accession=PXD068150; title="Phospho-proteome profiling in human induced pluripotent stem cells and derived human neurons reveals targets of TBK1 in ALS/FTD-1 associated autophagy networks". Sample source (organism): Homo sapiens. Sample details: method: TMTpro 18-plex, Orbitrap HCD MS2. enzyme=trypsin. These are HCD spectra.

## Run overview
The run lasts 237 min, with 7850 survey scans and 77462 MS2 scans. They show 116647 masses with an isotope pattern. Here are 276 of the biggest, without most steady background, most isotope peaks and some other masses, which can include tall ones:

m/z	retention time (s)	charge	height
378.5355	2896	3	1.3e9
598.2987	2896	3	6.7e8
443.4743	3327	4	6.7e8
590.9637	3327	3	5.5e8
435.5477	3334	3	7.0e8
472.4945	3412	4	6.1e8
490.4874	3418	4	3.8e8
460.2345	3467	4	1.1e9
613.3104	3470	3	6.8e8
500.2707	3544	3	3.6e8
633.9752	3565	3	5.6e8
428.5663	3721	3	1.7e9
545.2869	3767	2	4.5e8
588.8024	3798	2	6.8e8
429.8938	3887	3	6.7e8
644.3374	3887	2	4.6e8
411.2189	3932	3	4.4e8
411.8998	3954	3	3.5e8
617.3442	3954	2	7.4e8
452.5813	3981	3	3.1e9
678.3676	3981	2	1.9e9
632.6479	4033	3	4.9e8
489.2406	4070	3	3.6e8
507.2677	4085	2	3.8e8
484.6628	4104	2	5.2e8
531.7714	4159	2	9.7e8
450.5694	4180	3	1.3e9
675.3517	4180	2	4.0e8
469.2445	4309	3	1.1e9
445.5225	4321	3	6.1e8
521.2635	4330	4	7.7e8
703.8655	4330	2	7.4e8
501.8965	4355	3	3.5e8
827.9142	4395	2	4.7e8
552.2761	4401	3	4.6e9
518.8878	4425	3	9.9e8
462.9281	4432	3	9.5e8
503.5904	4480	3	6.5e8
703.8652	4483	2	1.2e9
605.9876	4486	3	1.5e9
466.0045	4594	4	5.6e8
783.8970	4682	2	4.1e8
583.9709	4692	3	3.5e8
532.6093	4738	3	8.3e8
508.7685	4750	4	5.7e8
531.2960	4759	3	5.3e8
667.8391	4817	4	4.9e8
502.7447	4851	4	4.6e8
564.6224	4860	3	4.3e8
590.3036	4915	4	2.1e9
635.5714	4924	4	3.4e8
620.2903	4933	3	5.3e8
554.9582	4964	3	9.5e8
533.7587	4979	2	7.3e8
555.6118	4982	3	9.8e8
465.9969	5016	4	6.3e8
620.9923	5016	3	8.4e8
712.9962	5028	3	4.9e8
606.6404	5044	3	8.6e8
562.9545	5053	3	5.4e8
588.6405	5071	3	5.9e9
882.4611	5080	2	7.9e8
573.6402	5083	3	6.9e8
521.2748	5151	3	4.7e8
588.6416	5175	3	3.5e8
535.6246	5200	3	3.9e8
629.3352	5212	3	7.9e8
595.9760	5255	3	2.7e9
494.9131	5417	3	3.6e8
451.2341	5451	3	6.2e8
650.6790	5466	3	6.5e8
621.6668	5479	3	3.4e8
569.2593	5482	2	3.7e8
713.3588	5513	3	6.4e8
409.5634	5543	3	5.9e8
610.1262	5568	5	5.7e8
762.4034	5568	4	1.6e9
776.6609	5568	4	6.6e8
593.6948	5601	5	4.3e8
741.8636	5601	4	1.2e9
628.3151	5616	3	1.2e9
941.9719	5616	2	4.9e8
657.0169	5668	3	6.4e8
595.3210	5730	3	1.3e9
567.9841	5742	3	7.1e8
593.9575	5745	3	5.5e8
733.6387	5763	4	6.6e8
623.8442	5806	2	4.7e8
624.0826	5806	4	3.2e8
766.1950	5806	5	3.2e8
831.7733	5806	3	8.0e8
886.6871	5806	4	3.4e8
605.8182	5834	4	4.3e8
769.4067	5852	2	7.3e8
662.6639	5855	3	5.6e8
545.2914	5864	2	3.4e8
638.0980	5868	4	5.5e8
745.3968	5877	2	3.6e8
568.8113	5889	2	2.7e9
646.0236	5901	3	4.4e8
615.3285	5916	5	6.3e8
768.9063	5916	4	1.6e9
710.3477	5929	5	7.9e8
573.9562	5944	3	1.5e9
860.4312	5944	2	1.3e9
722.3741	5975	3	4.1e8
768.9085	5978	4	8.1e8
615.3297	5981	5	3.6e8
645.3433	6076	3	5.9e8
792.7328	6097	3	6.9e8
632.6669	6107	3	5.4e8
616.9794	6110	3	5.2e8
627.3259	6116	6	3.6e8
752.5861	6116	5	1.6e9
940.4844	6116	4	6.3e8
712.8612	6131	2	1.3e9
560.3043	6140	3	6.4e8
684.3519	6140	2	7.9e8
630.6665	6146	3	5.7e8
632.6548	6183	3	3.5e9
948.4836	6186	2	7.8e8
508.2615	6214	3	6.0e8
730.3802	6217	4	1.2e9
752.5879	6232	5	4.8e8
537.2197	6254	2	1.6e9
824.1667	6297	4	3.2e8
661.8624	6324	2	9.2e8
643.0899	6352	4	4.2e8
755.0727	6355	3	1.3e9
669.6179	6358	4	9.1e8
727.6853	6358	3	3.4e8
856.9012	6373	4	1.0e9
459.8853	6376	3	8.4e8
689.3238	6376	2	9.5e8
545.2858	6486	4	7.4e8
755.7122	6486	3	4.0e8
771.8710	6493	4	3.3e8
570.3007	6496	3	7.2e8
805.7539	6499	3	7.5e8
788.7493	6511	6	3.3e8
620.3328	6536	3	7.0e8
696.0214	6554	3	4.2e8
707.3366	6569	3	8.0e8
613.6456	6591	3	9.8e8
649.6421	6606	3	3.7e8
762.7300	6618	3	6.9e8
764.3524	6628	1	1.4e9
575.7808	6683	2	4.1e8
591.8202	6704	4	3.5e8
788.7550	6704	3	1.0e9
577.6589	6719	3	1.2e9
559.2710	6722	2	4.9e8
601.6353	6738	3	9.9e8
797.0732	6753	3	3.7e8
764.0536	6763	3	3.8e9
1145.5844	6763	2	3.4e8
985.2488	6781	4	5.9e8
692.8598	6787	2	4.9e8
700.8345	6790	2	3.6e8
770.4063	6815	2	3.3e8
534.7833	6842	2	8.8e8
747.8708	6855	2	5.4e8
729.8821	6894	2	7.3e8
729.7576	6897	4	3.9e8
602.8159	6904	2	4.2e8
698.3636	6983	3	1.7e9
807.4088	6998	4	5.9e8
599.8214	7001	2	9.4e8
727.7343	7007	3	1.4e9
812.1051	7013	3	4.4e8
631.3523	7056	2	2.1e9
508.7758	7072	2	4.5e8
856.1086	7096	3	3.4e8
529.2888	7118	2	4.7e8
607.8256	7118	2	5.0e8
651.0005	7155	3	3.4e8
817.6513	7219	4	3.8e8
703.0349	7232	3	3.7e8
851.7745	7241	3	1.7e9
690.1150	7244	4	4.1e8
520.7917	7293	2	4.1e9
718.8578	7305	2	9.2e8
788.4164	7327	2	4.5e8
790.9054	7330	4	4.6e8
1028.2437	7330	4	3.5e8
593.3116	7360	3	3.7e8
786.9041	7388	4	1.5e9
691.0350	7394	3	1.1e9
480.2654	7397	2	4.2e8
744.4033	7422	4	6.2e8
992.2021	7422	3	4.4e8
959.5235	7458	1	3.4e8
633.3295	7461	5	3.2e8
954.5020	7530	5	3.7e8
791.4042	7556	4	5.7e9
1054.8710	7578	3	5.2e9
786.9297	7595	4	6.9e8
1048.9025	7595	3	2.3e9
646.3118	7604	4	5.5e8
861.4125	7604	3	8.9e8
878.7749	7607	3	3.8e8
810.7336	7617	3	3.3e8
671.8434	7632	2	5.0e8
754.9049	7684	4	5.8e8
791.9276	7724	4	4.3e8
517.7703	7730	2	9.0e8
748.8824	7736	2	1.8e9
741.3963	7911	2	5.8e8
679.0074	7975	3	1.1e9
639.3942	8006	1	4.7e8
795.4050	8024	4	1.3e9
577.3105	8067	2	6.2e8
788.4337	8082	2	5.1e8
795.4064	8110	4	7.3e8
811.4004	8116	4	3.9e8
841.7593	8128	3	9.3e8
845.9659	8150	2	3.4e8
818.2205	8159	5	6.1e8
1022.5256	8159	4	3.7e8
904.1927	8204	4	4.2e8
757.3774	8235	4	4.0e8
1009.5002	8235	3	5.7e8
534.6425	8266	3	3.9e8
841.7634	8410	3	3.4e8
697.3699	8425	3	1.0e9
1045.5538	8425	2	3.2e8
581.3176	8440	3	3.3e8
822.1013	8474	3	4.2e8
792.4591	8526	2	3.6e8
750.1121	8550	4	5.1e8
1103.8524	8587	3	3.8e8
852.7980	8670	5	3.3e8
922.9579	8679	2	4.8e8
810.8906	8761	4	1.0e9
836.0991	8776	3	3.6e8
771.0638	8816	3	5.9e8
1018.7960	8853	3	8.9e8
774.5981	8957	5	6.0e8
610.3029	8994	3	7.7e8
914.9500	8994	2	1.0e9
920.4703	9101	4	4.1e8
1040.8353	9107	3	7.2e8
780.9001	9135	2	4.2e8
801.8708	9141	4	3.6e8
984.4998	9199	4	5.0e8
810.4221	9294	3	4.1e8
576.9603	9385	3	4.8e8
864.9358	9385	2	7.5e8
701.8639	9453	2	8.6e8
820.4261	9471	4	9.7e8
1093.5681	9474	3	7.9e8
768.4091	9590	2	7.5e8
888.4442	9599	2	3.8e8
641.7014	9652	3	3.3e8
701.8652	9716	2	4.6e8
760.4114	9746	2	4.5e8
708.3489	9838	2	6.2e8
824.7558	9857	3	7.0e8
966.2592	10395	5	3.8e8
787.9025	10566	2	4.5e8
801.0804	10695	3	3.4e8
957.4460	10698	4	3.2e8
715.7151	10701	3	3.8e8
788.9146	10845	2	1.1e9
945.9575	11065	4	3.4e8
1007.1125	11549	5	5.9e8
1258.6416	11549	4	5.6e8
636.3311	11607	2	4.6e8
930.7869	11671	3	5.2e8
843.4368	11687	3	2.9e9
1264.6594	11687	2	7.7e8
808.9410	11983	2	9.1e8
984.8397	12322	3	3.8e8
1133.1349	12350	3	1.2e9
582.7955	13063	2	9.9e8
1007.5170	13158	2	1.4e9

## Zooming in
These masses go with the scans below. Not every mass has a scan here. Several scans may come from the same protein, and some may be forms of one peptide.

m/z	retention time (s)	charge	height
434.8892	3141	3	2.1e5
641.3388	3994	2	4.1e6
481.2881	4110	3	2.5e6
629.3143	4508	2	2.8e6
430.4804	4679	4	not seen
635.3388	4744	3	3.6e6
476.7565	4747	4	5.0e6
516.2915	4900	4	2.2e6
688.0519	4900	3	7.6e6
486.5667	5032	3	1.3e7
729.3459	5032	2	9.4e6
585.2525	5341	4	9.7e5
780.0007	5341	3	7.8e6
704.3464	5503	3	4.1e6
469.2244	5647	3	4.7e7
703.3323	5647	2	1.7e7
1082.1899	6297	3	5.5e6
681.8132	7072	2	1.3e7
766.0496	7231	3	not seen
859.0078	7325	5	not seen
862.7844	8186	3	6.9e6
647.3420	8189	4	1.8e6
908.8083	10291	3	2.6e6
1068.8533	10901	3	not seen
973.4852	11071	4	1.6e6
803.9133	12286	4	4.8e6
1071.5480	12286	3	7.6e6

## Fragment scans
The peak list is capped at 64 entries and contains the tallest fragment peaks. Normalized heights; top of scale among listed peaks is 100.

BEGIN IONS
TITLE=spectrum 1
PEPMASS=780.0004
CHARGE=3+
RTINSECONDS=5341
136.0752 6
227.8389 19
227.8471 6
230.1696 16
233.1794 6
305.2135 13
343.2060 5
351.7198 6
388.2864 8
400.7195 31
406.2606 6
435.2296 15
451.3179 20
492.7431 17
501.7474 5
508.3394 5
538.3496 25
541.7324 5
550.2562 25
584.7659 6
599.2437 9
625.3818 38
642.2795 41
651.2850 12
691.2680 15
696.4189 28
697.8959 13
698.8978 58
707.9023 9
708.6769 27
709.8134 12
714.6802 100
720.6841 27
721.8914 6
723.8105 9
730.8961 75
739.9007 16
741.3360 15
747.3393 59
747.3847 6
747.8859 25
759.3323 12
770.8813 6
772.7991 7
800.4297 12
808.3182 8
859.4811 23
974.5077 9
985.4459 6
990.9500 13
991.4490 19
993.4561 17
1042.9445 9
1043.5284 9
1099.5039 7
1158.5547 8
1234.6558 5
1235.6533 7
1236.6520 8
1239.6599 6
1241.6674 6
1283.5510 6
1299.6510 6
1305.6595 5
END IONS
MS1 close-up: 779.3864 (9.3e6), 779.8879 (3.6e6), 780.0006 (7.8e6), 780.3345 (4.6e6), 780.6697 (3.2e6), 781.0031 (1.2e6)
Peak identities: y1 = 451.32; y2 = 538.35; y3 = 625.38; y4 = 696.42; y5 = 859.48; y6 = 974.51; b3++ = 343.21; b4 = 800.43; b4++ = 400.72; b6++ = 541.73; b7++ = 599.24; y7-H3PO4 = 1043.53; y8-H3PO4 = 1158.55; b5-H3PO4++ = 435.23; b6-H3PO4++ = 492.74; b7-H3PO4 = 1099.50; b7-H3PO4++ = 550.26; b9-H3PO4++ = 691.27; b10-H3PO4++ = 772.80; b11-H3PO4++ = 808.32; p-H3PO4+++ = 747.34; imm Y = 136.08; cleaved tag = 305.21
Proposed sequence: [TMTpro]-RSHDS[Phospho]DDS[Phospho]DYASSK[TMTpro]
Estimated probability: 0.99
From: G patch domain-containing protein 8 (GPATCH8, Q9UKJ3)

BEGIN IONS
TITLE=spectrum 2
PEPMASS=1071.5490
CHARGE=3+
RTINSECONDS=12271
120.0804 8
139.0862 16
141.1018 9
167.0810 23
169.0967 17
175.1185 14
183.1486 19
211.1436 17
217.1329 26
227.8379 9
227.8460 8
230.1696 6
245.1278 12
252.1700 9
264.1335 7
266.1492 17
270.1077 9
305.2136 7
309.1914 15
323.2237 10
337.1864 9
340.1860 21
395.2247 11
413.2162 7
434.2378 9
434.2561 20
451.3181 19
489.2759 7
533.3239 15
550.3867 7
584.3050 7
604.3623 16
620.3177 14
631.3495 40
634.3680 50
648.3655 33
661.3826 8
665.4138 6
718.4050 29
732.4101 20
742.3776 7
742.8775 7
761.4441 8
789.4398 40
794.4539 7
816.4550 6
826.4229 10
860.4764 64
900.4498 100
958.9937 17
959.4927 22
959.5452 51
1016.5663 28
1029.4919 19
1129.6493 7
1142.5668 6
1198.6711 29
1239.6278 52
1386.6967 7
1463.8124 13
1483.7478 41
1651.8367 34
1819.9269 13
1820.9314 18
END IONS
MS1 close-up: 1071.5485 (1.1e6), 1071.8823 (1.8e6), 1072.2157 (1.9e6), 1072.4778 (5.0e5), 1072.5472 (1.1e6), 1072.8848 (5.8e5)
Peak identities: y1 = 175.12; y5 = 489.28; y7 = 631.35; y10 = 900.45; y11 = 1029.49; y12 = 1142.57; y13 = 1239.63; y13++ = 620.32; y14 = 1386.70; y15 = 1483.75; y15++ = 742.38; y17 = 1651.84; y17++ = 826.42; y19 = 1819.93; y20++ = 958.99; b1 = 434.26; b2 = 533.32; b3 = 604.36; b4 = 661.38; b5 = 718.41; b6 = 789.44; b7 = 860.48; b8 = 959.55; b9 = 1016.57; b10 = 1129.65; b11-H3PO4 = 1198.67; b14-H3PO4 = 1463.81; a6 = 761.44; int PA-CO = 141.10; int PA = 169.10; int PL-CO = 183.15; int PL = 211.14; int PF-CO = 217.13; int PF = 245.13; int PPA = 266.15; int PGD = 270.11; int PAPA = 337.19; int PLE = 340.19; int PAPF = 413.22; int PPAPA = 434.24; int PFPLE = 584.31; imm F = 120.08; cleaved tag = 305.21; y15++ M+1 = 742.88; y20++ M+1 = 959.49; y19 M+1 = 1820.93
Proposed sequence: [TMTpro]-EVAGGAAVGLS[Phospho]PPAPAPFPLEPGDAATAAAR
Estimated probability: 0.99
From: Homeobox protein SIX4 (SIX4, Q9UIU6)

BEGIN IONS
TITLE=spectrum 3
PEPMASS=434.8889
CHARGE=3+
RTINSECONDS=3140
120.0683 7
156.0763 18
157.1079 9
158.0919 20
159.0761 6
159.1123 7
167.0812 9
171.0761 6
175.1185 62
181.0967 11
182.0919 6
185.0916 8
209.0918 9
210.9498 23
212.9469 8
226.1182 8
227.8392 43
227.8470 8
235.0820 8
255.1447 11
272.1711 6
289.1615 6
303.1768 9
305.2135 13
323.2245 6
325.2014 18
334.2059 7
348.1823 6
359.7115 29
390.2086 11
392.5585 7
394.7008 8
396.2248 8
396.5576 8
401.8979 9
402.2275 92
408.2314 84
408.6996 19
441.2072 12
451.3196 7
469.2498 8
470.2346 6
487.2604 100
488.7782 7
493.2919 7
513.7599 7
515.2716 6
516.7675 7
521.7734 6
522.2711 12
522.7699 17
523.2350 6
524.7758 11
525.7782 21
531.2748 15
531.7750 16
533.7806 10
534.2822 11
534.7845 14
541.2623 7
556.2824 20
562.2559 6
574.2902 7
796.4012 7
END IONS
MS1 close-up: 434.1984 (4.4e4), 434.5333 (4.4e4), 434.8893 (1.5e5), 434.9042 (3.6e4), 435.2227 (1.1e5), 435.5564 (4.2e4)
Peak identities: y1 = 175.12; y2 = 303.18; y3 = 390.21; y4 = 487.26; b2 = 493.29; b3++ = 325.20; b4++ = 408.70; y1-H2O = 157.11; y1-NH3 = 158.09; y4-H2O = 469.25; y4-NH3 = 470.23; y5-H3PO4 = 556.28; b4-H3PO4++ = 359.71; p-H3PO4+++ = 402.23; int PS-H2O = 167.08; int PS = 185.09; cleaved tag = 305.21
Proposed sequence: [TMTpro]-STRS[Phospho]PSQR
Estimated probability: 0.98
From: G patch domain-containing protein 8 (GPATCH8, Q9UKJ3)

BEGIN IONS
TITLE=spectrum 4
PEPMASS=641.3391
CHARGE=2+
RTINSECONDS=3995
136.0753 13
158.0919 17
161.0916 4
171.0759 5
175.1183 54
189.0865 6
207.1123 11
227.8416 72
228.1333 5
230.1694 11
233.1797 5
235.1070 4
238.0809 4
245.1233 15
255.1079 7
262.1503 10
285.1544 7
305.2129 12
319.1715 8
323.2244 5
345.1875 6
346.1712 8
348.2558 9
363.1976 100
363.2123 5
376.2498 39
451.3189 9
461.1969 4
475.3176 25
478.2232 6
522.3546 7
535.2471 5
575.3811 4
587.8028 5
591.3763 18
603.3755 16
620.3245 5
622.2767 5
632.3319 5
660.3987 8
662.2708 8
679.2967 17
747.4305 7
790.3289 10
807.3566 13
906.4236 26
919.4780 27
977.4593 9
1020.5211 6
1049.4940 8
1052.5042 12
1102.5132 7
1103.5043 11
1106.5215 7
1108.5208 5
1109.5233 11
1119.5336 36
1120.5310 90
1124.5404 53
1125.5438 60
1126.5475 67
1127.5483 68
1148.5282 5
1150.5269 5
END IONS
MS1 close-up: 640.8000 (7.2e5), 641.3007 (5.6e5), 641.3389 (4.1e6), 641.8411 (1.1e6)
Peak identities: y1 = 175.12; y2 = 262.15; y3 = 363.20; y4 = 478.22; y5 = 535.25; y6 = 622.28; y7 = 679.30; y8 = 807.36; y9 = 906.42; b1 = 376.25; b2 = 475.32; b3 = 603.38; b4 = 660.40; b5 = 747.43; b7 = 919.48; b8 = 1020.52; y1-NH3 = 158.09; y2-NH3 = 245.12; y3-H2O = 345.19; y3-NH3 = 346.17; y4-NH3 = 461.20; y7-NH3 = 662.27; y8-NH3 = 790.33; a1 = 348.26; a3 = 575.38; p-H2O++ = 632.33; int VQG = 285.15; cleaved tag = 305.21
Proposed sequence: [TMTpro]-AVQGSGDTSR
Estimated probability: 0.99
From: BRCA1-A complex subunit RAP80 (UIMC1, Q96RL1)

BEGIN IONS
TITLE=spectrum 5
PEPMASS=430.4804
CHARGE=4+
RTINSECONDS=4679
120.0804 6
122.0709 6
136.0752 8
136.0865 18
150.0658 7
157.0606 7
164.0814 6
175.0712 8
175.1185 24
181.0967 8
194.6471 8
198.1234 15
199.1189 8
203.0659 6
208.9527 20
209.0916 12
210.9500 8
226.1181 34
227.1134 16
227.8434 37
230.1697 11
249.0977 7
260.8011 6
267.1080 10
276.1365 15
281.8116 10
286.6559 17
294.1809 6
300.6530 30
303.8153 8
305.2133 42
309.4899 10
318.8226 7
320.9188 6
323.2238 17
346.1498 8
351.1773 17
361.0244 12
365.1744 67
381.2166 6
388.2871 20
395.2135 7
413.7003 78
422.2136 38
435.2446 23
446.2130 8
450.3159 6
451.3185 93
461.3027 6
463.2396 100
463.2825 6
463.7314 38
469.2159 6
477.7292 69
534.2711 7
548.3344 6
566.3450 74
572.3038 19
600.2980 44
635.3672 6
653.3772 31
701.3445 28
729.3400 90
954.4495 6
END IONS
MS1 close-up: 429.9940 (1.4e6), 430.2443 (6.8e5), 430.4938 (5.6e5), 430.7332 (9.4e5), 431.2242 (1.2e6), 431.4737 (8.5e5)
Peak identities: none
Proposed sequence: unknown

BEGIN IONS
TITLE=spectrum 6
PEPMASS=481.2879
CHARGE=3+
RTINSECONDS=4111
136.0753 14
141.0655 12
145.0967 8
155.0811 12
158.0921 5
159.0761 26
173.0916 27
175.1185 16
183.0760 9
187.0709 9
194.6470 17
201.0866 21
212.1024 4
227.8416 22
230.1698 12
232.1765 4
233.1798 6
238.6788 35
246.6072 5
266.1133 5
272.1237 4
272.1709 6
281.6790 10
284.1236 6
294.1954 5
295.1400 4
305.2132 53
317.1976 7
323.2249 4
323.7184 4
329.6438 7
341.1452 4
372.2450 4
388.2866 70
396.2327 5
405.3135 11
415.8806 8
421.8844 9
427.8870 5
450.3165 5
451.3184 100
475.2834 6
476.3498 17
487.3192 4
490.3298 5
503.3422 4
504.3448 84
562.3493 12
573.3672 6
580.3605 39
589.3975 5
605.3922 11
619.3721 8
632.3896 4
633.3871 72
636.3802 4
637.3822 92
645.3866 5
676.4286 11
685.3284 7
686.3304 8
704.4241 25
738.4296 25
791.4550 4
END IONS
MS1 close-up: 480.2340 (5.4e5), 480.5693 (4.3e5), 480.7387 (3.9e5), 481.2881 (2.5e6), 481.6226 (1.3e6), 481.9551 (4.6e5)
Peak identities: y1 = 451.32; y2 = 580.36; y3 = 637.38; y4 = 738.43; b2 = 504.34; b3 = 633.39; b3++ = 317.20; b4 = 704.42; y2-H2O = 562.35; y2-H2O++ = 281.68; y3-H2O = 619.37; y5-H2O = 791.46; y5-H2O++ = 396.23; b2-NH3 = 487.32; a1 = 405.31; a2 = 476.35; a3 = 605.39; a4 = 676.43; p-H2O+++ = 475.28; int TG-H2O = 141.07; int AT-CO = 145.10; int AT-H2O = 155.08; int TG = 159.08; int AT = 173.09; int AE-H2O = 183.08; int GE = 187.07; int AE = 201.09; int AEA = 272.12; cleaved tag = 305.21
Proposed sequence: K[TMTpro]AEATGEK[TMTpro]
Estimated probability: 0.85
Also possible: [TMTpro]-KAEATGEK[TMTpro], 0.10
Localization is not certain.
From: High mobility group protein HMGI-C (HMGA2, P52926)

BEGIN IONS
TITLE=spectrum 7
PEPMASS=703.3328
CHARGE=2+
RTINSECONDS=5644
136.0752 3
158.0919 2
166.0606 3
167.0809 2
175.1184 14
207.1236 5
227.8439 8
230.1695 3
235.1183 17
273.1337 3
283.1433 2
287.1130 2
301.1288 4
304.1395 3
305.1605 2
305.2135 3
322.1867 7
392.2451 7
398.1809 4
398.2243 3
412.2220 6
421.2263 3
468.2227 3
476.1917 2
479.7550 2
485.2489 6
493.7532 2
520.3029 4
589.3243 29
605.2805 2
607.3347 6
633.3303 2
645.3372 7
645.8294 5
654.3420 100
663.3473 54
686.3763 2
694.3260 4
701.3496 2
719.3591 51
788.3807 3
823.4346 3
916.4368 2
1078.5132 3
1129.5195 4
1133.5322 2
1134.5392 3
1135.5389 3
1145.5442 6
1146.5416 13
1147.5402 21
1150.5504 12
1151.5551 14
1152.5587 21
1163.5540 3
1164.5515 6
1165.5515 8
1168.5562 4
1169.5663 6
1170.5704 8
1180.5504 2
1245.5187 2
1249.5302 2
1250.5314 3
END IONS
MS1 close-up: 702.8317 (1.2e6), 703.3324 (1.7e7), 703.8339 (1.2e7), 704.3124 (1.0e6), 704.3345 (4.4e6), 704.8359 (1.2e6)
Peak identities: y1 = 175.12; y2 = 322.19; y3 = 485.25; y5 = 719.36; b1 = 392.25; b2 = 520.30; y1-NH3 = 158.09; y2-NH3 = 305.16; y3-NH3 = 468.22; y4-NH3 = 605.28; y6-H3PO4 = 788.38; y7-H3PO4 = 916.44; b3-H3PO4 = 589.32; b4-H3PO4 = 686.38; b5-H3PO4 = 823.43; b5-H3PO4++ = 412.22; b6-H3PO4++ = 493.75; p-H3PO4++ = 654.34; p-H2O++ = 694.33; int PH-CO = 207.12; int PH = 235.12; int HY-CO = 273.13; int HY = 301.13; int PHY = 398.18; imm Y = 136.08; cleaved tag = 305.21
Proposed sequence: [TMTpro]-SQS[Phospho]PHYFR
Estimated probability: 0.99
From: G patch domain-containing protein 8 (GPATCH8, Q9UKJ3)

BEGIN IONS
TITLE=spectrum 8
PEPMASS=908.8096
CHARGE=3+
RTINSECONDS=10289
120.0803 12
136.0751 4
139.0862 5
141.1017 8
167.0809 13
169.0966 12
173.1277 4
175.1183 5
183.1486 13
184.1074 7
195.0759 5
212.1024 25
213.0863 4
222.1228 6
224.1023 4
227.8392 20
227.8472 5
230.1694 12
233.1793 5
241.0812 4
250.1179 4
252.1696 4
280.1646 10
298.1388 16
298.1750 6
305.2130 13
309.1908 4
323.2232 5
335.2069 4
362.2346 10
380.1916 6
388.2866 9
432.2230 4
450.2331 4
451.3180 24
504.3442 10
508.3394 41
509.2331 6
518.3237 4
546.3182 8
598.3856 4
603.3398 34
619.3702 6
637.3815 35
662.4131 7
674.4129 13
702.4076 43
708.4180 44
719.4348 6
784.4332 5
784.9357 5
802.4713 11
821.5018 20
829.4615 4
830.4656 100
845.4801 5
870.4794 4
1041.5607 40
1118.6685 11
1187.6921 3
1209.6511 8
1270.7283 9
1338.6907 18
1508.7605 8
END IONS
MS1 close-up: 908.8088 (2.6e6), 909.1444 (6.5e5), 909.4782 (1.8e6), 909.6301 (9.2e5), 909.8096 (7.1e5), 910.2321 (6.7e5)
Peak identities: y1 = 451.32; y2 = 508.34; y3 = 637.38; y4 = 708.42; y5 = 821.50; y8 = 1118.67; b1 = 362.23; b3 = 546.32; b4 = 603.34; b5 = 702.41; b6 = 830.47; b8 = 1041.56; b10 = 1209.65; b11 = 1338.69; y3-H2O = 619.37; y9-H3PO4 = 1187.69; b13-H3PO4 = 1508.76; a3 = 518.32; a5 = 674.41; a6 = 802.47; int PA-CO = 141.10; int PA = 169.10; int PN-CO = 184.11; int PN = 212.10; int PIS-H2O = 280.16; int PAE = 298.14; int PIS = 298.18; int PNPA = 380.19; int PNPAE = 509.23; cleaved tag = 305.21
Proposed sequence: [TMTpro]-GPSGVQPNPAETS[Phospho]PISLAEGK[TMTpro]
Estimated probability: 0.90
Also possible: [TMTpro]-GPSGVQPNPAET[Phospho]SPISLAEGK[TMTpro], 0.05
Localization is not certain.
From: Rho GTPase-activating protein 31 (ARHGAP31, Q2M1Z3)

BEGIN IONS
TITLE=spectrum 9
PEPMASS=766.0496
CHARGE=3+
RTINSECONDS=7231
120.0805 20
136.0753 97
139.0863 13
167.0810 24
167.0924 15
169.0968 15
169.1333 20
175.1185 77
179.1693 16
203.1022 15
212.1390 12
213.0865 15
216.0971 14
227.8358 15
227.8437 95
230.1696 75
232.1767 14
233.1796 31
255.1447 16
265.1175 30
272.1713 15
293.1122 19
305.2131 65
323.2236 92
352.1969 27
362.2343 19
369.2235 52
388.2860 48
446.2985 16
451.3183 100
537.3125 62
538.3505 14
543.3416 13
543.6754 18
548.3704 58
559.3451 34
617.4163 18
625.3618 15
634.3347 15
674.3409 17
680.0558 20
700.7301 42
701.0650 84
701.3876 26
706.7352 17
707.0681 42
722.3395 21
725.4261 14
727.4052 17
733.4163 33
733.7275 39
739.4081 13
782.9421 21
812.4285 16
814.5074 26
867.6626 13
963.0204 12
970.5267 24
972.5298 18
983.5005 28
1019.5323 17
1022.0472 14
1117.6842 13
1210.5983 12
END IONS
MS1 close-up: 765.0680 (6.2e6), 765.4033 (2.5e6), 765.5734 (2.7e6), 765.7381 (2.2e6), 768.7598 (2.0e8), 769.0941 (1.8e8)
Peak identities: y1 = 175.12; y2 = 272.17; y3 = 369.22; y5 = 537.31; b1 = 362.23; b3++ = 446.30; b5 = 1117.68; b5++ = 559.35; y2-NH3 = 255.14; y3-NH3 = 352.20; cleaved tag = 305.21
Proposed sequence: [TMTpro]-GPK[TMTpro]PEPPGS[Phospho]GS[Phospho]PAPPR
Estimated probability: 0.90
From: G patch domain-containing protein 8 (GPATCH8, Q9UKJ3)

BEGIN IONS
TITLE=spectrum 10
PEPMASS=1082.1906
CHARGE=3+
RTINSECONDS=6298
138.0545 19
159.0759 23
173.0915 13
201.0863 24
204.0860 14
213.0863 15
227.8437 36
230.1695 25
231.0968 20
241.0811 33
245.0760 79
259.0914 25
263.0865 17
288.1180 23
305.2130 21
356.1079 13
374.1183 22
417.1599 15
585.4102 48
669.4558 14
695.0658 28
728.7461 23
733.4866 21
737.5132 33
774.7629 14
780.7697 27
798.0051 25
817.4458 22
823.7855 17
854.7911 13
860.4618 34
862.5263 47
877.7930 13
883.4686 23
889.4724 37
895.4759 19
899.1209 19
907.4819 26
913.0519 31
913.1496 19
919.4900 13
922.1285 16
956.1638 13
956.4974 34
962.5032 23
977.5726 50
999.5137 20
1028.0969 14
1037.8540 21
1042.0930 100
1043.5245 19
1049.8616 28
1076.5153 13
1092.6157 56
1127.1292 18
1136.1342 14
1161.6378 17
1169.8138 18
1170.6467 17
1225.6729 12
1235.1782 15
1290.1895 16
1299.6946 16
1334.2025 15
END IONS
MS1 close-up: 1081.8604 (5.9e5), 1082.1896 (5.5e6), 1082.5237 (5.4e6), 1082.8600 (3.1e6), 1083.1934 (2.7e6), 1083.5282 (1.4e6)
Peak identities: y2 = 263.09; b1 = 737.51; b2 = 1169.81; b2++ = 585.41; b4++ = 669.46; b5++ = 733.49; b6++ = 798.01; b7++ = 862.53; b8++ = 913.05; b9++ = 977.57; b10++ = 1042.09; b11++ = 1092.62; b12++ = 1136.13; y2-H2O = 245.08; y3-H2O = 374.12; b12-H2O++ = 1127.13; b13-H3PO4++ = 1170.65; p-NH3+++ = 1076.52; int ESA = 288.12; int ESAE = 417.16; cleaved tag = 305.21
Proposed sequence: [TMTpro]-K[TMTpro]K[TMTpro]PAQEETEETSS[Phospho]QESAEED
Estimated probability: 0.45
Also possible: [TMTpro]-K[TMTpro]K[TMTpro]PAQEETEETSSQES[Phospho]AEED, 0.30; [TMTpro]-K[TMTpro]K[TMTpro]PAQEETEETS[Phospho]SQESAEED, 0.20
Localization is not certain.
From: High mobility group protein HMGI-C (HMGA2, P52926)

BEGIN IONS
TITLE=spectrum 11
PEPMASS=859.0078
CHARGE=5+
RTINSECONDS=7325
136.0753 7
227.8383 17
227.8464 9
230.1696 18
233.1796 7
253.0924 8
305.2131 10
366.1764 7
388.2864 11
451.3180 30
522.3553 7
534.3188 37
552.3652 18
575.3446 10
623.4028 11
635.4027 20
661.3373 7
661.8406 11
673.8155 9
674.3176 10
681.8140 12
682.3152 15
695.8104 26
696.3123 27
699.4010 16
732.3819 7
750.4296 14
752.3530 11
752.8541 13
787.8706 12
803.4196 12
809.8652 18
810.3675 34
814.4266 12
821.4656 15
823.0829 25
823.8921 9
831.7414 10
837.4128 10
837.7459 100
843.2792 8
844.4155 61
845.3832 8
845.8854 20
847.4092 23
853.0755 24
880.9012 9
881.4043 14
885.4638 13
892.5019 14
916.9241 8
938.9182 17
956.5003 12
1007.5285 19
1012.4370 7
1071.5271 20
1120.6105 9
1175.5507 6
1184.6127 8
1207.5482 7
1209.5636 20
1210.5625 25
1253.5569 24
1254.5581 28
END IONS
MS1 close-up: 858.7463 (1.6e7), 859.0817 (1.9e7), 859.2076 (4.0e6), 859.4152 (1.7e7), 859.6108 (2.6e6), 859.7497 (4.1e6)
Peak identities: y1 = 451.32; y2 = 522.36; y3 = 623.40; y11++ = 892.50; b3 = 534.32; cleaved tag = 305.21
Proposed sequence: [TMTpro]-ATGPPS[Phospho]QNS[Phospho]NIGTGRGSEGDC[Carbamidomethyl]SPEDK[TMTpro]NSVTAK[TMTpro]
Estimated probability: 0.15
Also possible: [TMTpro]-ATGPPS[Phospho]QNSNIGTGRGS[Phospho]EGDC[Carbamidomethyl]SPEDK[TMTpro]NSVTAK[TMTpro], 0.10; [TMTpro]-ATGPPS[Phospho]QNSNIGTGRGSEGDC[Carbamidomethyl]S[Phospho]PEDK[TMTpro]NSVTAK[TMTpro], 0.05; [TMTpro]-ATGPPS[Phospho]QNSNIGT[Phospho]GRGSEGDC[Carbamidomethyl]SPEDK[TMTpro]NSVTAK[TMTpro], 0.05
Localization is not certain.
From: G patch domain-containing protein 8 (GPATCH8, Q9UKJ3), if the peptide is right

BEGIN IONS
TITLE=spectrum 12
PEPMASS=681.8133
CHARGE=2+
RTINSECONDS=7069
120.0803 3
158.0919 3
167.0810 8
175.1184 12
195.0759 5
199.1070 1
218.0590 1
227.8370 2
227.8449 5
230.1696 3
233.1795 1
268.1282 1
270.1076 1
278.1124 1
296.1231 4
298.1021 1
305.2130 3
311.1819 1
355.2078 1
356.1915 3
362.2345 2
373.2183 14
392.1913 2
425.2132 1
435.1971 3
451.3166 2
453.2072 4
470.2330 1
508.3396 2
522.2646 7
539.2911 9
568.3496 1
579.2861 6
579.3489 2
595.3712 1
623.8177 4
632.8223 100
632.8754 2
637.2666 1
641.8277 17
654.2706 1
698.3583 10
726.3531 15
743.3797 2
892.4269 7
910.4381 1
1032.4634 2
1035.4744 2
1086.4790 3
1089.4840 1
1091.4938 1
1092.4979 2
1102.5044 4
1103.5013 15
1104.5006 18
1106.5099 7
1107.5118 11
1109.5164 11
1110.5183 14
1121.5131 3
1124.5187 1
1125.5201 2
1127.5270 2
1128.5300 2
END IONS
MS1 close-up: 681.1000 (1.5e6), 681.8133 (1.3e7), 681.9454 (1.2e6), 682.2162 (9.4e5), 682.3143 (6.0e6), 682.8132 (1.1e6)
Peak identities: y1 = 175.12; y3 = 373.22; y5 = 637.27; b1 = 362.23; b2 = 522.26; b3 = 579.29; b4 = 726.35; y1-NH3 = 158.09; y3-H2O = 355.21; y3-NH3 = 356.19; y5-H3PO4 = 539.29; y7-H3PO4 = 743.38; b6-H3PO4 = 892.43; a4 = 698.36; p-H3PO4++ = 632.82; int PT = 199.11; int C[Carbamidomethyl]G = 218.06; imm F = 120.08; cleaved tag = 305.21
Proposed sequence: [TMTpro]-GC[Carbamidomethyl]GFPS[Phospho]PTR
Estimated probability: 0.99
From: Rho GTPase-activating protein 31 (ARHGAP31, Q2M1Z3)

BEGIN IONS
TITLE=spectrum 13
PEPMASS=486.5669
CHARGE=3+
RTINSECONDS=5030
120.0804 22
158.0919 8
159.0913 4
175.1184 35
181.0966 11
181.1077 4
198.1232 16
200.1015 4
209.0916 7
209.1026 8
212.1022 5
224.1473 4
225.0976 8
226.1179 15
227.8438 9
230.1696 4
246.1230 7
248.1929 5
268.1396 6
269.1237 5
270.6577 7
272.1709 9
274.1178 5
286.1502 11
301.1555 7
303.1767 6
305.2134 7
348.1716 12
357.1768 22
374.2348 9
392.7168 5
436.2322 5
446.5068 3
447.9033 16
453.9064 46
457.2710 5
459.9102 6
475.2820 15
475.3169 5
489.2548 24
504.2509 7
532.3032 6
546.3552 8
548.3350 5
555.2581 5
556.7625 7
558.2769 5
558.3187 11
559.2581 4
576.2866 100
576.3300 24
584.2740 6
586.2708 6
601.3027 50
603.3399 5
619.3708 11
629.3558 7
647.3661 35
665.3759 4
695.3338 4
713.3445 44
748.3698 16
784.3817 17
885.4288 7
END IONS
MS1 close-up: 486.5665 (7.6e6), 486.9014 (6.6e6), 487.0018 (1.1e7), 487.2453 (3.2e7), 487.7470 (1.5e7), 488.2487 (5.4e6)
Peak identities: y1 = 175.12; y2 = 303.18; y3 = 489.25; y4 = 576.29; y5 = 713.34; y5++ = 357.18; y6 = 784.38; y7 = 885.43; y1-NH3 = 158.09; y2-NH3 = 286.15; y4-H2O = 558.28; y4-NH3 = 559.26; y5-H2O = 695.33; y5-H2O++ = 348.17; b2-H3PO4 = 475.28; b3-H3PO4 = 576.33; b4-H3PO4 = 647.37; b5-H3PO4++ = 392.72; b6-H3PO4++ = 436.23; p-H3PO4+++ = 453.91; int AH-CO = 181.11; int AH = 209.10; int HS = 225.10; int SW-CO = 246.12; int SW = 274.12; imm W = 159.09; cleaved tag = 305.21
Proposed sequence: [TMTpro]-S[Phospho]TTAHSWQR
Estimated probability: 0.80
Also possible: [TMTpro]-ST[Phospho]TAHSWQR, 0.15
Localization is not certain.
From: G patch domain-containing protein 8 (GPATCH8, Q9UKJ3)

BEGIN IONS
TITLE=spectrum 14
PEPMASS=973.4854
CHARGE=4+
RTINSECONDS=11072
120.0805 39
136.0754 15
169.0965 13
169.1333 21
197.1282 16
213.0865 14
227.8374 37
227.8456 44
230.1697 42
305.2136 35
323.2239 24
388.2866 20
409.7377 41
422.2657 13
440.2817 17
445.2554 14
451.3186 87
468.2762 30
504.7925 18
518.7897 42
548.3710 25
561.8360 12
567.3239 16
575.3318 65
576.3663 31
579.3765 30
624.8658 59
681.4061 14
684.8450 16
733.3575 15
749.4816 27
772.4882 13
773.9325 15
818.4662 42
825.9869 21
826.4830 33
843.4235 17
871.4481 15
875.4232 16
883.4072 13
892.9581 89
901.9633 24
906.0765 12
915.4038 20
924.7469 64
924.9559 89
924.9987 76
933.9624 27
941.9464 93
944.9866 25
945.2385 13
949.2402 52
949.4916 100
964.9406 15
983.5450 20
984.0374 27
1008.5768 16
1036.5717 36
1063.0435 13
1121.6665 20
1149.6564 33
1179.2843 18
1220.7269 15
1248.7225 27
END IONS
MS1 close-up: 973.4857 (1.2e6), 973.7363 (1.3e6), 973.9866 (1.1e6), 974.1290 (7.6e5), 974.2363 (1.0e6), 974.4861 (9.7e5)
Peak identities: y1 = 451.32; y2 = 579.38; y4 = 749.48; y9++ = 825.99; y12++ = 983.55; b4 = 818.47; b4++ = 409.74; b5++ = 445.26; b6 = 1036.57; b6++ = 518.79; b7 = 1149.66; b7++ = 575.33; b8 = 1248.72; b8++ = 624.87; b9++ = 681.41; a6 = 1008.58; a7 = 1121.67; a8 = 1220.73; imm F = 120.08; cleaved tag = 305.21; y9++ M+1 = 826.48
Proposed sequence: [TMTpro]-RLEDAFIVIS[Phospho]DS[Phospho]DGEEPK[TMTpro]EENGLQK[TMTpro]
Estimated probability: 0.90
From: BRCA1-A complex subunit RAP80 (UIMC1, Q96RL1)

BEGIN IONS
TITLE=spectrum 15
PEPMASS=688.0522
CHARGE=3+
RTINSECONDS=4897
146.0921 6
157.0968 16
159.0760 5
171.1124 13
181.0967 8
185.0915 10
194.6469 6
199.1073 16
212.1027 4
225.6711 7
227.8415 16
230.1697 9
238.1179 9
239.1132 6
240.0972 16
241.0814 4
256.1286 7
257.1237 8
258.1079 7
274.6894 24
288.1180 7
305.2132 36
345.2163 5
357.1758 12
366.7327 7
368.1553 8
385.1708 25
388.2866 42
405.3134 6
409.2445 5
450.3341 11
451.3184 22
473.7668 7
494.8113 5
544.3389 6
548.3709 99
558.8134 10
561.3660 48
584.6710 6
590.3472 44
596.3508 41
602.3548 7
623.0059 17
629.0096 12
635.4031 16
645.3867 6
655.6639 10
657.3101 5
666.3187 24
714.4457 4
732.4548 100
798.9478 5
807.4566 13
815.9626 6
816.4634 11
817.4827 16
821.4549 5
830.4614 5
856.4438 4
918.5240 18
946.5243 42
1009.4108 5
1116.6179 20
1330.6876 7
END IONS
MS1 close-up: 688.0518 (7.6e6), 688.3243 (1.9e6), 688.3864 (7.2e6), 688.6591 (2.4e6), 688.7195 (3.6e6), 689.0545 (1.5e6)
Peak identities: y1 = 451.32; y2 = 548.37; y2++ = 274.69; y3 = 635.40; y4 = 732.45; y4++ = 366.73; y6 = 918.52; y8 = 1116.62; y8++ = 558.81; b2 = 561.37; b3++ = 345.22; b4 = 817.48; b4++ = 409.24; b5 = 946.52; b5++ = 473.77; b9 = 1330.69; y4-H2O = 714.45; b2-NH3 = 544.34; a1 = 405.31; int PS-CO = 157.10; int TG = 159.08; int PT-CO = 171.11; int PT-H2O = 181.10; int PS = 185.09; int PT = 199.11; int PTG-H2O = 238.12; int QE-H2O = 240.10; int PTG = 256.13; int QQ = 257.12; int QE = 258.11; int TGE = 288.12; int EPTG = 385.17; cleaved tag = 305.21
Proposed sequence: K[TMTpro]QQQEPTGEPSPK[TMTpro]
Estimated probability: 0.95
From: High mobility group protein HMGI-C (HMGA2, P52926)

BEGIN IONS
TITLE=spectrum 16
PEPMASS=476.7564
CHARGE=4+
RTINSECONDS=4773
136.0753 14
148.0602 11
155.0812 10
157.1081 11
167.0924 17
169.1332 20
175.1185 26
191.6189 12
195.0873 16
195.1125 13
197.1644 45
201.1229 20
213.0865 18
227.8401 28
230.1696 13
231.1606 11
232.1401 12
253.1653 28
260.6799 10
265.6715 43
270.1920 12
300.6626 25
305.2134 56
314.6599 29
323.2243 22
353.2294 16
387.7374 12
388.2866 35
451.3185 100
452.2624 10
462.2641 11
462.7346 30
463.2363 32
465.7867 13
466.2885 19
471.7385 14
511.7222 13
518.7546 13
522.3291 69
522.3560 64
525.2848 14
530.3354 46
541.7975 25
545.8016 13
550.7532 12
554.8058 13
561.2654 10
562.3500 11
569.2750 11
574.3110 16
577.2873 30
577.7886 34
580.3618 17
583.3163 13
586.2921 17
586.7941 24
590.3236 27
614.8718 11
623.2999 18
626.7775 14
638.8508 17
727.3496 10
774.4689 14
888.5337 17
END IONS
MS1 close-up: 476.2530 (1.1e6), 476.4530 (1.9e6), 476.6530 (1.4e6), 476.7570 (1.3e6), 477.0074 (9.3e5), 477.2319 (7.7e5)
Peak identities: y1 = 451.32; y2 = 522.36; y8++ = 541.80; y9++ = 590.32; y10++ = 638.85; b1++ = 231.16; b2++ = 314.66; b9++ = 623.30; b11++ = 727.35; y2-NH3++ = 253.17; b2-H3PO4 = 530.34; b2-H3PO4++ = 265.67; b8-H3PO4++ = 545.80; b9-H3PO4++ = 574.31; p-H3PO4++++ = 452.26; int PPPGPD = 561.27; cleaved tag = 305.21
Proposed sequence: [TMTpro]-RS[Phospho]PPPGPDGHAK[TMTpro]
Estimated probability: 0.99
From: tRNA (guanine-N(7)-)-methyltransferase non-catalytic subunit WDR4 (WDR4, P57081)

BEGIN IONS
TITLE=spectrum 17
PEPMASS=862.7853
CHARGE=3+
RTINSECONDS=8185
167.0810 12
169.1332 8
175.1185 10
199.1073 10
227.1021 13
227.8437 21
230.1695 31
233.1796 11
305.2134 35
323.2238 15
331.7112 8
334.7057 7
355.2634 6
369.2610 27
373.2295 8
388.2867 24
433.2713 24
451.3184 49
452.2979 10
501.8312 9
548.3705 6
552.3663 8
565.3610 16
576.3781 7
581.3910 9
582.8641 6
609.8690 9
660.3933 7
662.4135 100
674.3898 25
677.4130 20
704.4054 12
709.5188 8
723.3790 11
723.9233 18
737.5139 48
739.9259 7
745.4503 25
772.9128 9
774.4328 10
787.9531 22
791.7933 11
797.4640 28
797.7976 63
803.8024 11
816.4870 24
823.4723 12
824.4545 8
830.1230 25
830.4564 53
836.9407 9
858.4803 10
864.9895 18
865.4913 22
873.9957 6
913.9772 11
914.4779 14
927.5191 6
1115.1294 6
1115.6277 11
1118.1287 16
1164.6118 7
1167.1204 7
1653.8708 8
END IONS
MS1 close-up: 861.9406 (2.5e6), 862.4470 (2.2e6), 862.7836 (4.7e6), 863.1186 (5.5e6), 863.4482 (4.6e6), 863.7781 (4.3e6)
Peak identities: y1 = 451.32; y2 = 565.36; y3 = 662.41; y3++ = 331.71; b1 = 737.51; b1++ = 369.26; b7++ = 723.38; b8++ = 772.91; b9++ = 836.94; y4-H3PO4 = 745.45; y4-H3PO4++ = 373.23; y5-H3PO4 = 816.49; b3-H3PO4++ = 452.30; b4-H3PO4++ = 501.83; b6-H3PO4++ = 609.87; b7-H3PO4++ = 674.39; b8-H3PO4++ = 723.92; b9-H3PO4++ = 787.95; b10-H3PO4++ = 823.47; b11-H3PO4++ = 913.98; a1 = 709.52; p-H3PO4+++ = 830.12; cleaved tag = 305.21; p-H3PO4+++ M+1 = 830.46; b11-H3PO4++ M+1 = 914.48
Proposed sequence: [TMTpro]-K[TMTpro]PS[Phospho]VSEEVQAT[Phospho]PNK[TMTpro]
Estimated probability: 0.98
From: G patch domain-containing protein 8 (GPATCH8, Q9UKJ3)

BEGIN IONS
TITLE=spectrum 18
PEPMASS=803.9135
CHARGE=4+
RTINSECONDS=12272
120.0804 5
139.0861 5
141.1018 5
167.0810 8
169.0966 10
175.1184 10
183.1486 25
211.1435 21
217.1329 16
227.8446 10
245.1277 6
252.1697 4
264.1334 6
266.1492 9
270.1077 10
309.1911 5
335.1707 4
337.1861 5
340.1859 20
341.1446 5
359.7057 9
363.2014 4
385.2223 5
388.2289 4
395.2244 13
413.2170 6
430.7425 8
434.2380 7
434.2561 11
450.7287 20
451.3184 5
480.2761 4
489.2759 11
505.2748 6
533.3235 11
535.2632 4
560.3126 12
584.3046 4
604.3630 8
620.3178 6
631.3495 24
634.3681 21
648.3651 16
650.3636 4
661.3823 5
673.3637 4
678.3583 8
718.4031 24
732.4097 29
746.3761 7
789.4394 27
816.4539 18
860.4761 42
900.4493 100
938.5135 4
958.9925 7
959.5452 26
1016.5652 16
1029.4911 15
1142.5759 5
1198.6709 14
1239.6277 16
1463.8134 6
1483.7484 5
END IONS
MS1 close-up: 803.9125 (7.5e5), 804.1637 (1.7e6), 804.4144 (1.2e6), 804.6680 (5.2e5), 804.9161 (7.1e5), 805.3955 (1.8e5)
The same neutral mass as scan 2, in a different charge state and at about the same time. Shared peaks include that scan's y7, y10, y11, y12, y13, y13++, y15 and y20++.
Peak identities: y1 = 175.12; y4 = 388.23; y5 = 489.28; y6 = 560.31; y7 = 631.35; y8 = 746.38; y10 = 900.45; y10++ = 450.73; y11 = 1029.49; y12 = 1142.58; y13 = 1239.63; y13++ = 620.32; y15 = 1483.75; y20++ = 958.99; b1 = 434.26; b2 = 533.32; b3 = 604.36; b4 = 661.38; b5 = 718.40; b6 = 789.44; b7 = 860.48; b8 = 959.55; b9 = 1016.57; b11-H3PO4 = 1198.67; b14-H3PO4 = 1463.81; int PA-CO = 141.10; int PA = 169.10; int PL-CO = 183.15; int PL = 211.14; int PF-CO = 217.13; int PF = 245.13; int PPA = 266.15; int PGD = 270.11; int PAPA = 337.19; int PLE = 340.19; int PGDA = 341.14; int PPAP = 363.20; int PAPF = 413.22; int PPAPA = 434.24; int PFPLE = 584.30; imm F = 120.08
Proposed sequence: [TMTpro]-EVAGGAAVGLS[Phospho]PPAPAPFPLEPGDAATAAAR
Estimated probability: 0.99
From: Homeobox protein SIX4 (SIX4, Q9UIU6)

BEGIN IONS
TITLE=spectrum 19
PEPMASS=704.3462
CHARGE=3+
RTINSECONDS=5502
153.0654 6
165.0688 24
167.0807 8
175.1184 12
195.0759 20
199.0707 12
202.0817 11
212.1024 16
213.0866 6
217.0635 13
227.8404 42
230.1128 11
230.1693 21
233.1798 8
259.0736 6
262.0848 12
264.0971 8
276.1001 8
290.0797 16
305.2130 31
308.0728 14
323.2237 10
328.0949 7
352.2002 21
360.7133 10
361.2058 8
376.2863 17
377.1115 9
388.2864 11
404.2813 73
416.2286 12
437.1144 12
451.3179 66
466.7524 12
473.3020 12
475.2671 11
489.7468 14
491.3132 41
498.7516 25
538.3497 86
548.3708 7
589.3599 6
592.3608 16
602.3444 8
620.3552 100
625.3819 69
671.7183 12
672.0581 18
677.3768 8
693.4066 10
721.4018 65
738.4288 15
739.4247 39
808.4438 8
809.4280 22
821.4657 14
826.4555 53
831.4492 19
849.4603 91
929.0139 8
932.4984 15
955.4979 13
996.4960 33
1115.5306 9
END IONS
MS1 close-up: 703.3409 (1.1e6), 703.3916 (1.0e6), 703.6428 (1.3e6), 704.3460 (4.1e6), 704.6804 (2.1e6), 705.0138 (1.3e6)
Peak identities: y1 = 451.32; y2 = 538.35; y3 = 625.38; y4 = 739.42; y5 = 826.46; y6 = 955.50; y7 = 1115.53; b1 = 404.28; b2 = 491.31; b3 = 620.36; b4 = 721.40; b5 = 849.46; b6 = 996.50; y5-H2O = 808.44; y5-NH3 = 809.43; b2-H2O = 473.30; b3-H2O = 602.34; b5-H2O = 831.45; b6-CH4SO = 932.50; a1 = 376.29; a3 = 592.36; a4 = 693.41; a5 = 821.47; int SN = 202.08; int TQ-H2O = 212.10; int TQ = 230.11; int C[Carbamidomethyl]E-CO = 262.08; int QM[Oxidation] = 276.10; int C[Carbamidomethyl]E = 290.08; int M[Oxidation]C[Carbamidomethyl] = 308.07; int C[Carbamidomethyl]ES = 377.11; int M[Oxidation]C[Carbamidomethyl]E = 437.11; cleaved tag = 305.21
Proposed sequence: [TMTpro]-VSETQM[Oxidation]C[Carbamidomethyl]ESNSSK[TMTpro]
Estimated probability: 0.99
From: G patch domain-containing protein 8 (GPATCH8, Q9UKJ3)

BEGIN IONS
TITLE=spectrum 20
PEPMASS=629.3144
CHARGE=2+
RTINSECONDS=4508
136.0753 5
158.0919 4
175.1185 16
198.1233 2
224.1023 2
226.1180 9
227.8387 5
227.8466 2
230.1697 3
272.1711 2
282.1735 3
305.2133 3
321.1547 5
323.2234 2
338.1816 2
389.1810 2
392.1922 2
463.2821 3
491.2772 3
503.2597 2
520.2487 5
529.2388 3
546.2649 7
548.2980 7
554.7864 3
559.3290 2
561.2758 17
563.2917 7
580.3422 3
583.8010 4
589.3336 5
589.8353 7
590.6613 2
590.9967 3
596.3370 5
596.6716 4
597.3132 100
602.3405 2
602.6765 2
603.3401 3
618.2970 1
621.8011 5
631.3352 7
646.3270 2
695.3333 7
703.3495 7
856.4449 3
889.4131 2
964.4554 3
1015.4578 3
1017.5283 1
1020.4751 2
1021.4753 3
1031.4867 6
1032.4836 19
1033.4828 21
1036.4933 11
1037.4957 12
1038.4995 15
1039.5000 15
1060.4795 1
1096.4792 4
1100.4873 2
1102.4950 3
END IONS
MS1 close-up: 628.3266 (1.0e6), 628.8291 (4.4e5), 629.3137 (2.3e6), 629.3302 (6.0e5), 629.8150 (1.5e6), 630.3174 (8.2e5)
Peak identities: y1 = 175.12; y2 = 338.18; y4 = 563.29; b2 = 491.28; b3 = 548.30; b4 = 695.33; y1-NH3 = 158.09; y2-NH3 = 321.15; y4-NH3 = 546.26; y5-CH4SO = 646.33; y6-CH4SO = 703.35; b4-CH4SO = 631.34; b6-CH4SO = 856.44; a2 = 463.28; p-CH4SO++ = 597.31; imm Y = 136.08; cleaved tag = 305.21
Proposed sequence: [TMTpro]-GEGM[Oxidation]PQYR
Estimated probability: 0.99
From: DnaJ homolog subfamily A member 2 (DNAJA2, O60884)

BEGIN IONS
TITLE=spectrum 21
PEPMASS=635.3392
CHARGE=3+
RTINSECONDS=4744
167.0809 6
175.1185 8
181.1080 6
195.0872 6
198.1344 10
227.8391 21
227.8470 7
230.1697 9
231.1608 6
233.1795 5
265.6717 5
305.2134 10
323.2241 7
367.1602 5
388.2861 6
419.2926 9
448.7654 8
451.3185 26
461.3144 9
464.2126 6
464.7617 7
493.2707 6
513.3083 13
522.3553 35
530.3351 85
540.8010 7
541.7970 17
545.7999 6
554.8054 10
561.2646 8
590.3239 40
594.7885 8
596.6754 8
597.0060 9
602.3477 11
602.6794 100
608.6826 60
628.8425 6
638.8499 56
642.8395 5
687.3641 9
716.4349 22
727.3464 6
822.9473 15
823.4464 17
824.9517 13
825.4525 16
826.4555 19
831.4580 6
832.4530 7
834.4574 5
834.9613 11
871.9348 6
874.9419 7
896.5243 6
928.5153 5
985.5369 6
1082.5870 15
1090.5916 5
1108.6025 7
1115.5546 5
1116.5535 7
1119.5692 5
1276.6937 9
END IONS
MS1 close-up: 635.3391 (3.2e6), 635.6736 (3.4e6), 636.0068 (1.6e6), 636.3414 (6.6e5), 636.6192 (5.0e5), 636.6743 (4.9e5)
The same neutral mass as scan 16, at another charge and at about the same time. Shared peaks include scan 16's b1++, b11++, y1, y2, y8++, y9++ and y10++.
Peak identities: y1 = 451.32; y2 = 522.36; y4 = 716.43; y5 = 831.46; y6 = 928.52; y6++ = 464.76; y7 = 985.54; y7++ = 493.27; y8 = 1082.59; y8++ = 541.80; y9++ = 590.32; y10 = 1276.69; y10++ = 638.85; b1 = 461.31; b1++ = 231.16; b8++ = 594.79; b11++ = 727.35; b2-H3PO4 = 530.34; b2-H3PO4++ = 265.67; b8-H3PO4 = 1090.59; b8-H3PO4++ = 545.80; b10-H3PO4++ = 642.84; p-H3PO4+++ = 602.68; int GH = 195.09; int PGPD = 367.16; int PPGPD = 464.21; int PPPGPD = 561.26; cleaved tag = 305.21
Proposed sequence: [TMTpro]-RS[Phospho]PPPGPDGHAK[TMTpro]
Estimated probability: 0.99
From: tRNA (guanine-N(7)-)-methyltransferase non-catalytic subunit WDR4 (WDR4, P57081)

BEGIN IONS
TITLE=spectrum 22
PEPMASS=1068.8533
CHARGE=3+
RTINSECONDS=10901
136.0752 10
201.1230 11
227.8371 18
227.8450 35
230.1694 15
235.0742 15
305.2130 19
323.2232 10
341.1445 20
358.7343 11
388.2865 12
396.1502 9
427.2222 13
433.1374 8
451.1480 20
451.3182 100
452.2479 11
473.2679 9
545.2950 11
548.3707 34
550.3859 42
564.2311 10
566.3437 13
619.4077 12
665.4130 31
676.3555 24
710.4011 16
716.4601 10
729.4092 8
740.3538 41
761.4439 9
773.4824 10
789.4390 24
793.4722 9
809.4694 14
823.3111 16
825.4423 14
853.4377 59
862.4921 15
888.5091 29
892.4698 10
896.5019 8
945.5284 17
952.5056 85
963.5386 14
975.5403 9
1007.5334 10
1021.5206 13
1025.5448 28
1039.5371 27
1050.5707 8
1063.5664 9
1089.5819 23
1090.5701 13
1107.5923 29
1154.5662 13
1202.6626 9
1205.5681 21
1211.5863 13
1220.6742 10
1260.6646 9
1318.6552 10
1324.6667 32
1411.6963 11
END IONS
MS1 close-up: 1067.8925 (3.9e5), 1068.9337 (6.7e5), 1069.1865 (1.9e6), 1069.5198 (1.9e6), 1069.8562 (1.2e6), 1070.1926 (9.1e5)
Peak identities: y1 = 451.32; y2 = 550.39; y3 = 665.41; y4 = 793.47; y8 = 1205.57; y9 = 1318.66; b1 = 452.25; b4 = 740.35; b5 = 853.44; b6 = 952.51; b7 = 1039.54; y5-H3PO4 = 862.49; y6-H3PO4 = 963.54; y7-H3PO4 = 1050.57; y8-H3PO4 = 1107.59; y9-H3PO4 = 1220.67; b4-CH4SO = 676.36; b5-CH4SO = 789.44; b6-CH4SO = 888.51; b7-CH4SO = 975.54; b7-H2O = 1021.52; b8-CH4SO = 1089.58; a5 = 825.44; int IS = 201.12; int SM[Oxidation] = 235.07; int SM[Oxidation]TD = 451.15; cleaved tag = 305.21
Proposed sequence: [TMTpro]-M[Oxidation]SSNIVSNGISM[Oxidation]TDILGSTS[Phospho]QDVK[TMTpro]
Estimated probability: 0.85
From: Homeobox protein SIX4 (SIX4, Q9UIU6)

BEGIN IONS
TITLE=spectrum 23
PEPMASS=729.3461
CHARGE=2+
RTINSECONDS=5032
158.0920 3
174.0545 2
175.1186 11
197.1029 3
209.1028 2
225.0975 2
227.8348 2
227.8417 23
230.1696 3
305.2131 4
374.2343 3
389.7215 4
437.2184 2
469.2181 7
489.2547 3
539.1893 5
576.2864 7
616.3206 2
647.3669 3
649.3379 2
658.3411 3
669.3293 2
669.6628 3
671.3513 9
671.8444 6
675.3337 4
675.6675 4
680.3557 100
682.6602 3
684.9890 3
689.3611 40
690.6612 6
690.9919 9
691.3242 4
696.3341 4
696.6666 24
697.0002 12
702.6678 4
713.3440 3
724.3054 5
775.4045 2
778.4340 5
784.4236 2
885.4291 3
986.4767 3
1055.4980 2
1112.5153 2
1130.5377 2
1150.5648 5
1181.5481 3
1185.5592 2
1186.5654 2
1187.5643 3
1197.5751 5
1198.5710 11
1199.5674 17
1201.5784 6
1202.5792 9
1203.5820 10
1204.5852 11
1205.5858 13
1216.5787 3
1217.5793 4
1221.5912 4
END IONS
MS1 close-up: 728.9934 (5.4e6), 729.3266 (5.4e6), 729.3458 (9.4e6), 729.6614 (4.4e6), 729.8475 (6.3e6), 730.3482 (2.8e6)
Peak identities: y1 = 175.12; y3 = 489.25; y4 = 576.29; y5 = 713.34; y7 = 885.43; y8 = 986.48; y1-NH3 = 158.09; b4-H3PO4 = 647.37; b5-H3PO4 = 784.42; p-H3PO4++ = 680.36; cleaved tag = 305.21
Proposed sequence: [TMTpro]-S[Phospho]TTAHSWQR
Estimated probability: 0.99
From: G patch domain-containing protein 8 (GPATCH8, Q9UKJ3)

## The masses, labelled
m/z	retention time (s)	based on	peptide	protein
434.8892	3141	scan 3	[TMTpro]-STRS[Phospho]PSQR	GPATCH8
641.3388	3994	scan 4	[TMTpro]-AVQGSGDTSR	UIMC1
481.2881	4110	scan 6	K[TMTpro]AEATGEK[TMTpro] (site uncertain)	HMGA2
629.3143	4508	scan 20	[TMTpro]-GEGM[Oxidation]PQYR	DNAJA2
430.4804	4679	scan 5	unknown	-
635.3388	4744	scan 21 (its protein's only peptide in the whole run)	[TMTpro]-RS[Phospho]PPPGPDGHAK[TMTpro]	WDR4 (rests on one peptide)
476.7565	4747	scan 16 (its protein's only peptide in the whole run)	[TMTpro]-RS[Phospho]PPPGPDGHAK[TMTpro]	WDR4 (rests on one peptide)
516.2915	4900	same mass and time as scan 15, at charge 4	K[TMTpro]QQQEPTGEPSPK[TMTpro]	HMGA2
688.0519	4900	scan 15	K[TMTpro]QQQEPTGEPSPK[TMTpro]	HMGA2
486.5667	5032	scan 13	[TMTpro]-S[Phospho]TTAHSWQR (site uncertain)	GPATCH8
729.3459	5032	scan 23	[TMTpro]-S[Phospho]TTAHSWQR	GPATCH8
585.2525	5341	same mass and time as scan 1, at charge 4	[TMTpro]-RSHDS[Phospho]DDS[Phospho]DYASSK[TMTpro]	GPATCH8
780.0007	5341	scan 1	[TMTpro]-RSHDS[Phospho]DDS[Phospho]DYASSK[TMTpro]	GPATCH8
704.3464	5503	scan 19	[TMTpro]-VSETQM[Oxidation]C[Carbamidomethyl]ESNSSK[TMTpro]	GPATCH8
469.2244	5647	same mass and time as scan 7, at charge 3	[TMTpro]-SQS[Phospho]PHYFR	GPATCH8
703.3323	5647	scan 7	[TMTpro]-SQS[Phospho]PHYFR	GPATCH8
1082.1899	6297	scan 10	[TMTpro]-K[TMTpro]K[TMTpro]PAQEETEETSS[Phospho]QESAEED (site uncertain)	HMGA2
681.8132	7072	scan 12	[TMTpro]-GC[Carbamidomethyl]GFPS[Phospho]PTR	ARHGAP31
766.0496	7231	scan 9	[TMTpro]-GPK[TMTpro]PEPPGS[Phospho]GS[Phospho]PAPPR	GPATCH8
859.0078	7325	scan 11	[TMTpro]-ATGPPS[Phospho]QNS[Phospho]NIGTGRGSEGDC[Carbamidomethyl]SPEDK[TMTpro]NSVTAK[TMTpro] (only a guess)	GPATCH8, if the peptide is right
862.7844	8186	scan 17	[TMTpro]-K[TMTpro]PS[Phospho]VSEEVQAT[Phospho]PNK[TMTpro]	GPATCH8
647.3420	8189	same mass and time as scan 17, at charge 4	[TMTpro]-K[TMTpro]PS[Phospho]VSEEVQAT[Phospho]PNK[TMTpro]	GPATCH8
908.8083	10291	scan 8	[TMTpro]-GPSGVQPNPAETS[Phospho]PISLAEGK[TMTpro] (site uncertain)	ARHGAP31
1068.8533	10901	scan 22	[TMTpro]-M[Oxidation]SSNIVSNGISM[Oxidation]TDILGSTS[Phospho]QDVK[TMTpro]	SIX4
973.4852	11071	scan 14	[TMTpro]-RLEDAFIVIS[Phospho]DS[Phospho]DGEEPK[TMTpro]EENGLQK[TMTpro]	UIMC1
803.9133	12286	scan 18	[TMTpro]-EVAGGAAVGLS[Phospho]PPAPAPFPLEPGDAATAAAR	SIX4
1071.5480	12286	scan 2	[TMTpro]-EVAGGAAVGLS[Phospho]PPAPAPFPLEPGDAATAAAR	SIX4

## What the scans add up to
- Scans 1, 3, 7, 9, 13, 17, 19 and 23: 7 peptides of G patch domain-containing protein 8 (GPATCH8, Q9UKJ3). These scans cover residues 502-514, 730-745, 907-920, 976-984, 995-1002, 1033-1040 and 1105-1118 of its 1502 residues. Scan 11 may belong here too.
- Scans 2, 18 and 22: 2 peptides of Homeobox protein SIX4 (SIX4, Q9UIU6). These scans cover residues 34-64 and 396-419 of its 781 residues.
- Scans 4 and 14: 2 peptides of BRCA1-A complex subunit RAP80 (UIMC1, Q96RL1). These scans cover residues 35-59 and 246-255 of its 719 residues.
- Scans 6, 10 and 15: 3 peptides of High mobility group protein HMGI-C (HMGA2, P52926). These scans cover residues 34-46, 67-74 and 90-109 of its 109 residues.
- Scans 8 and 12: 2 peptides of Rho GTPase-activating protein 31 (ARHGAP31, Q2M1Z3). These scans cover residues 858-866 and 1024-1044 of its 1444 residues.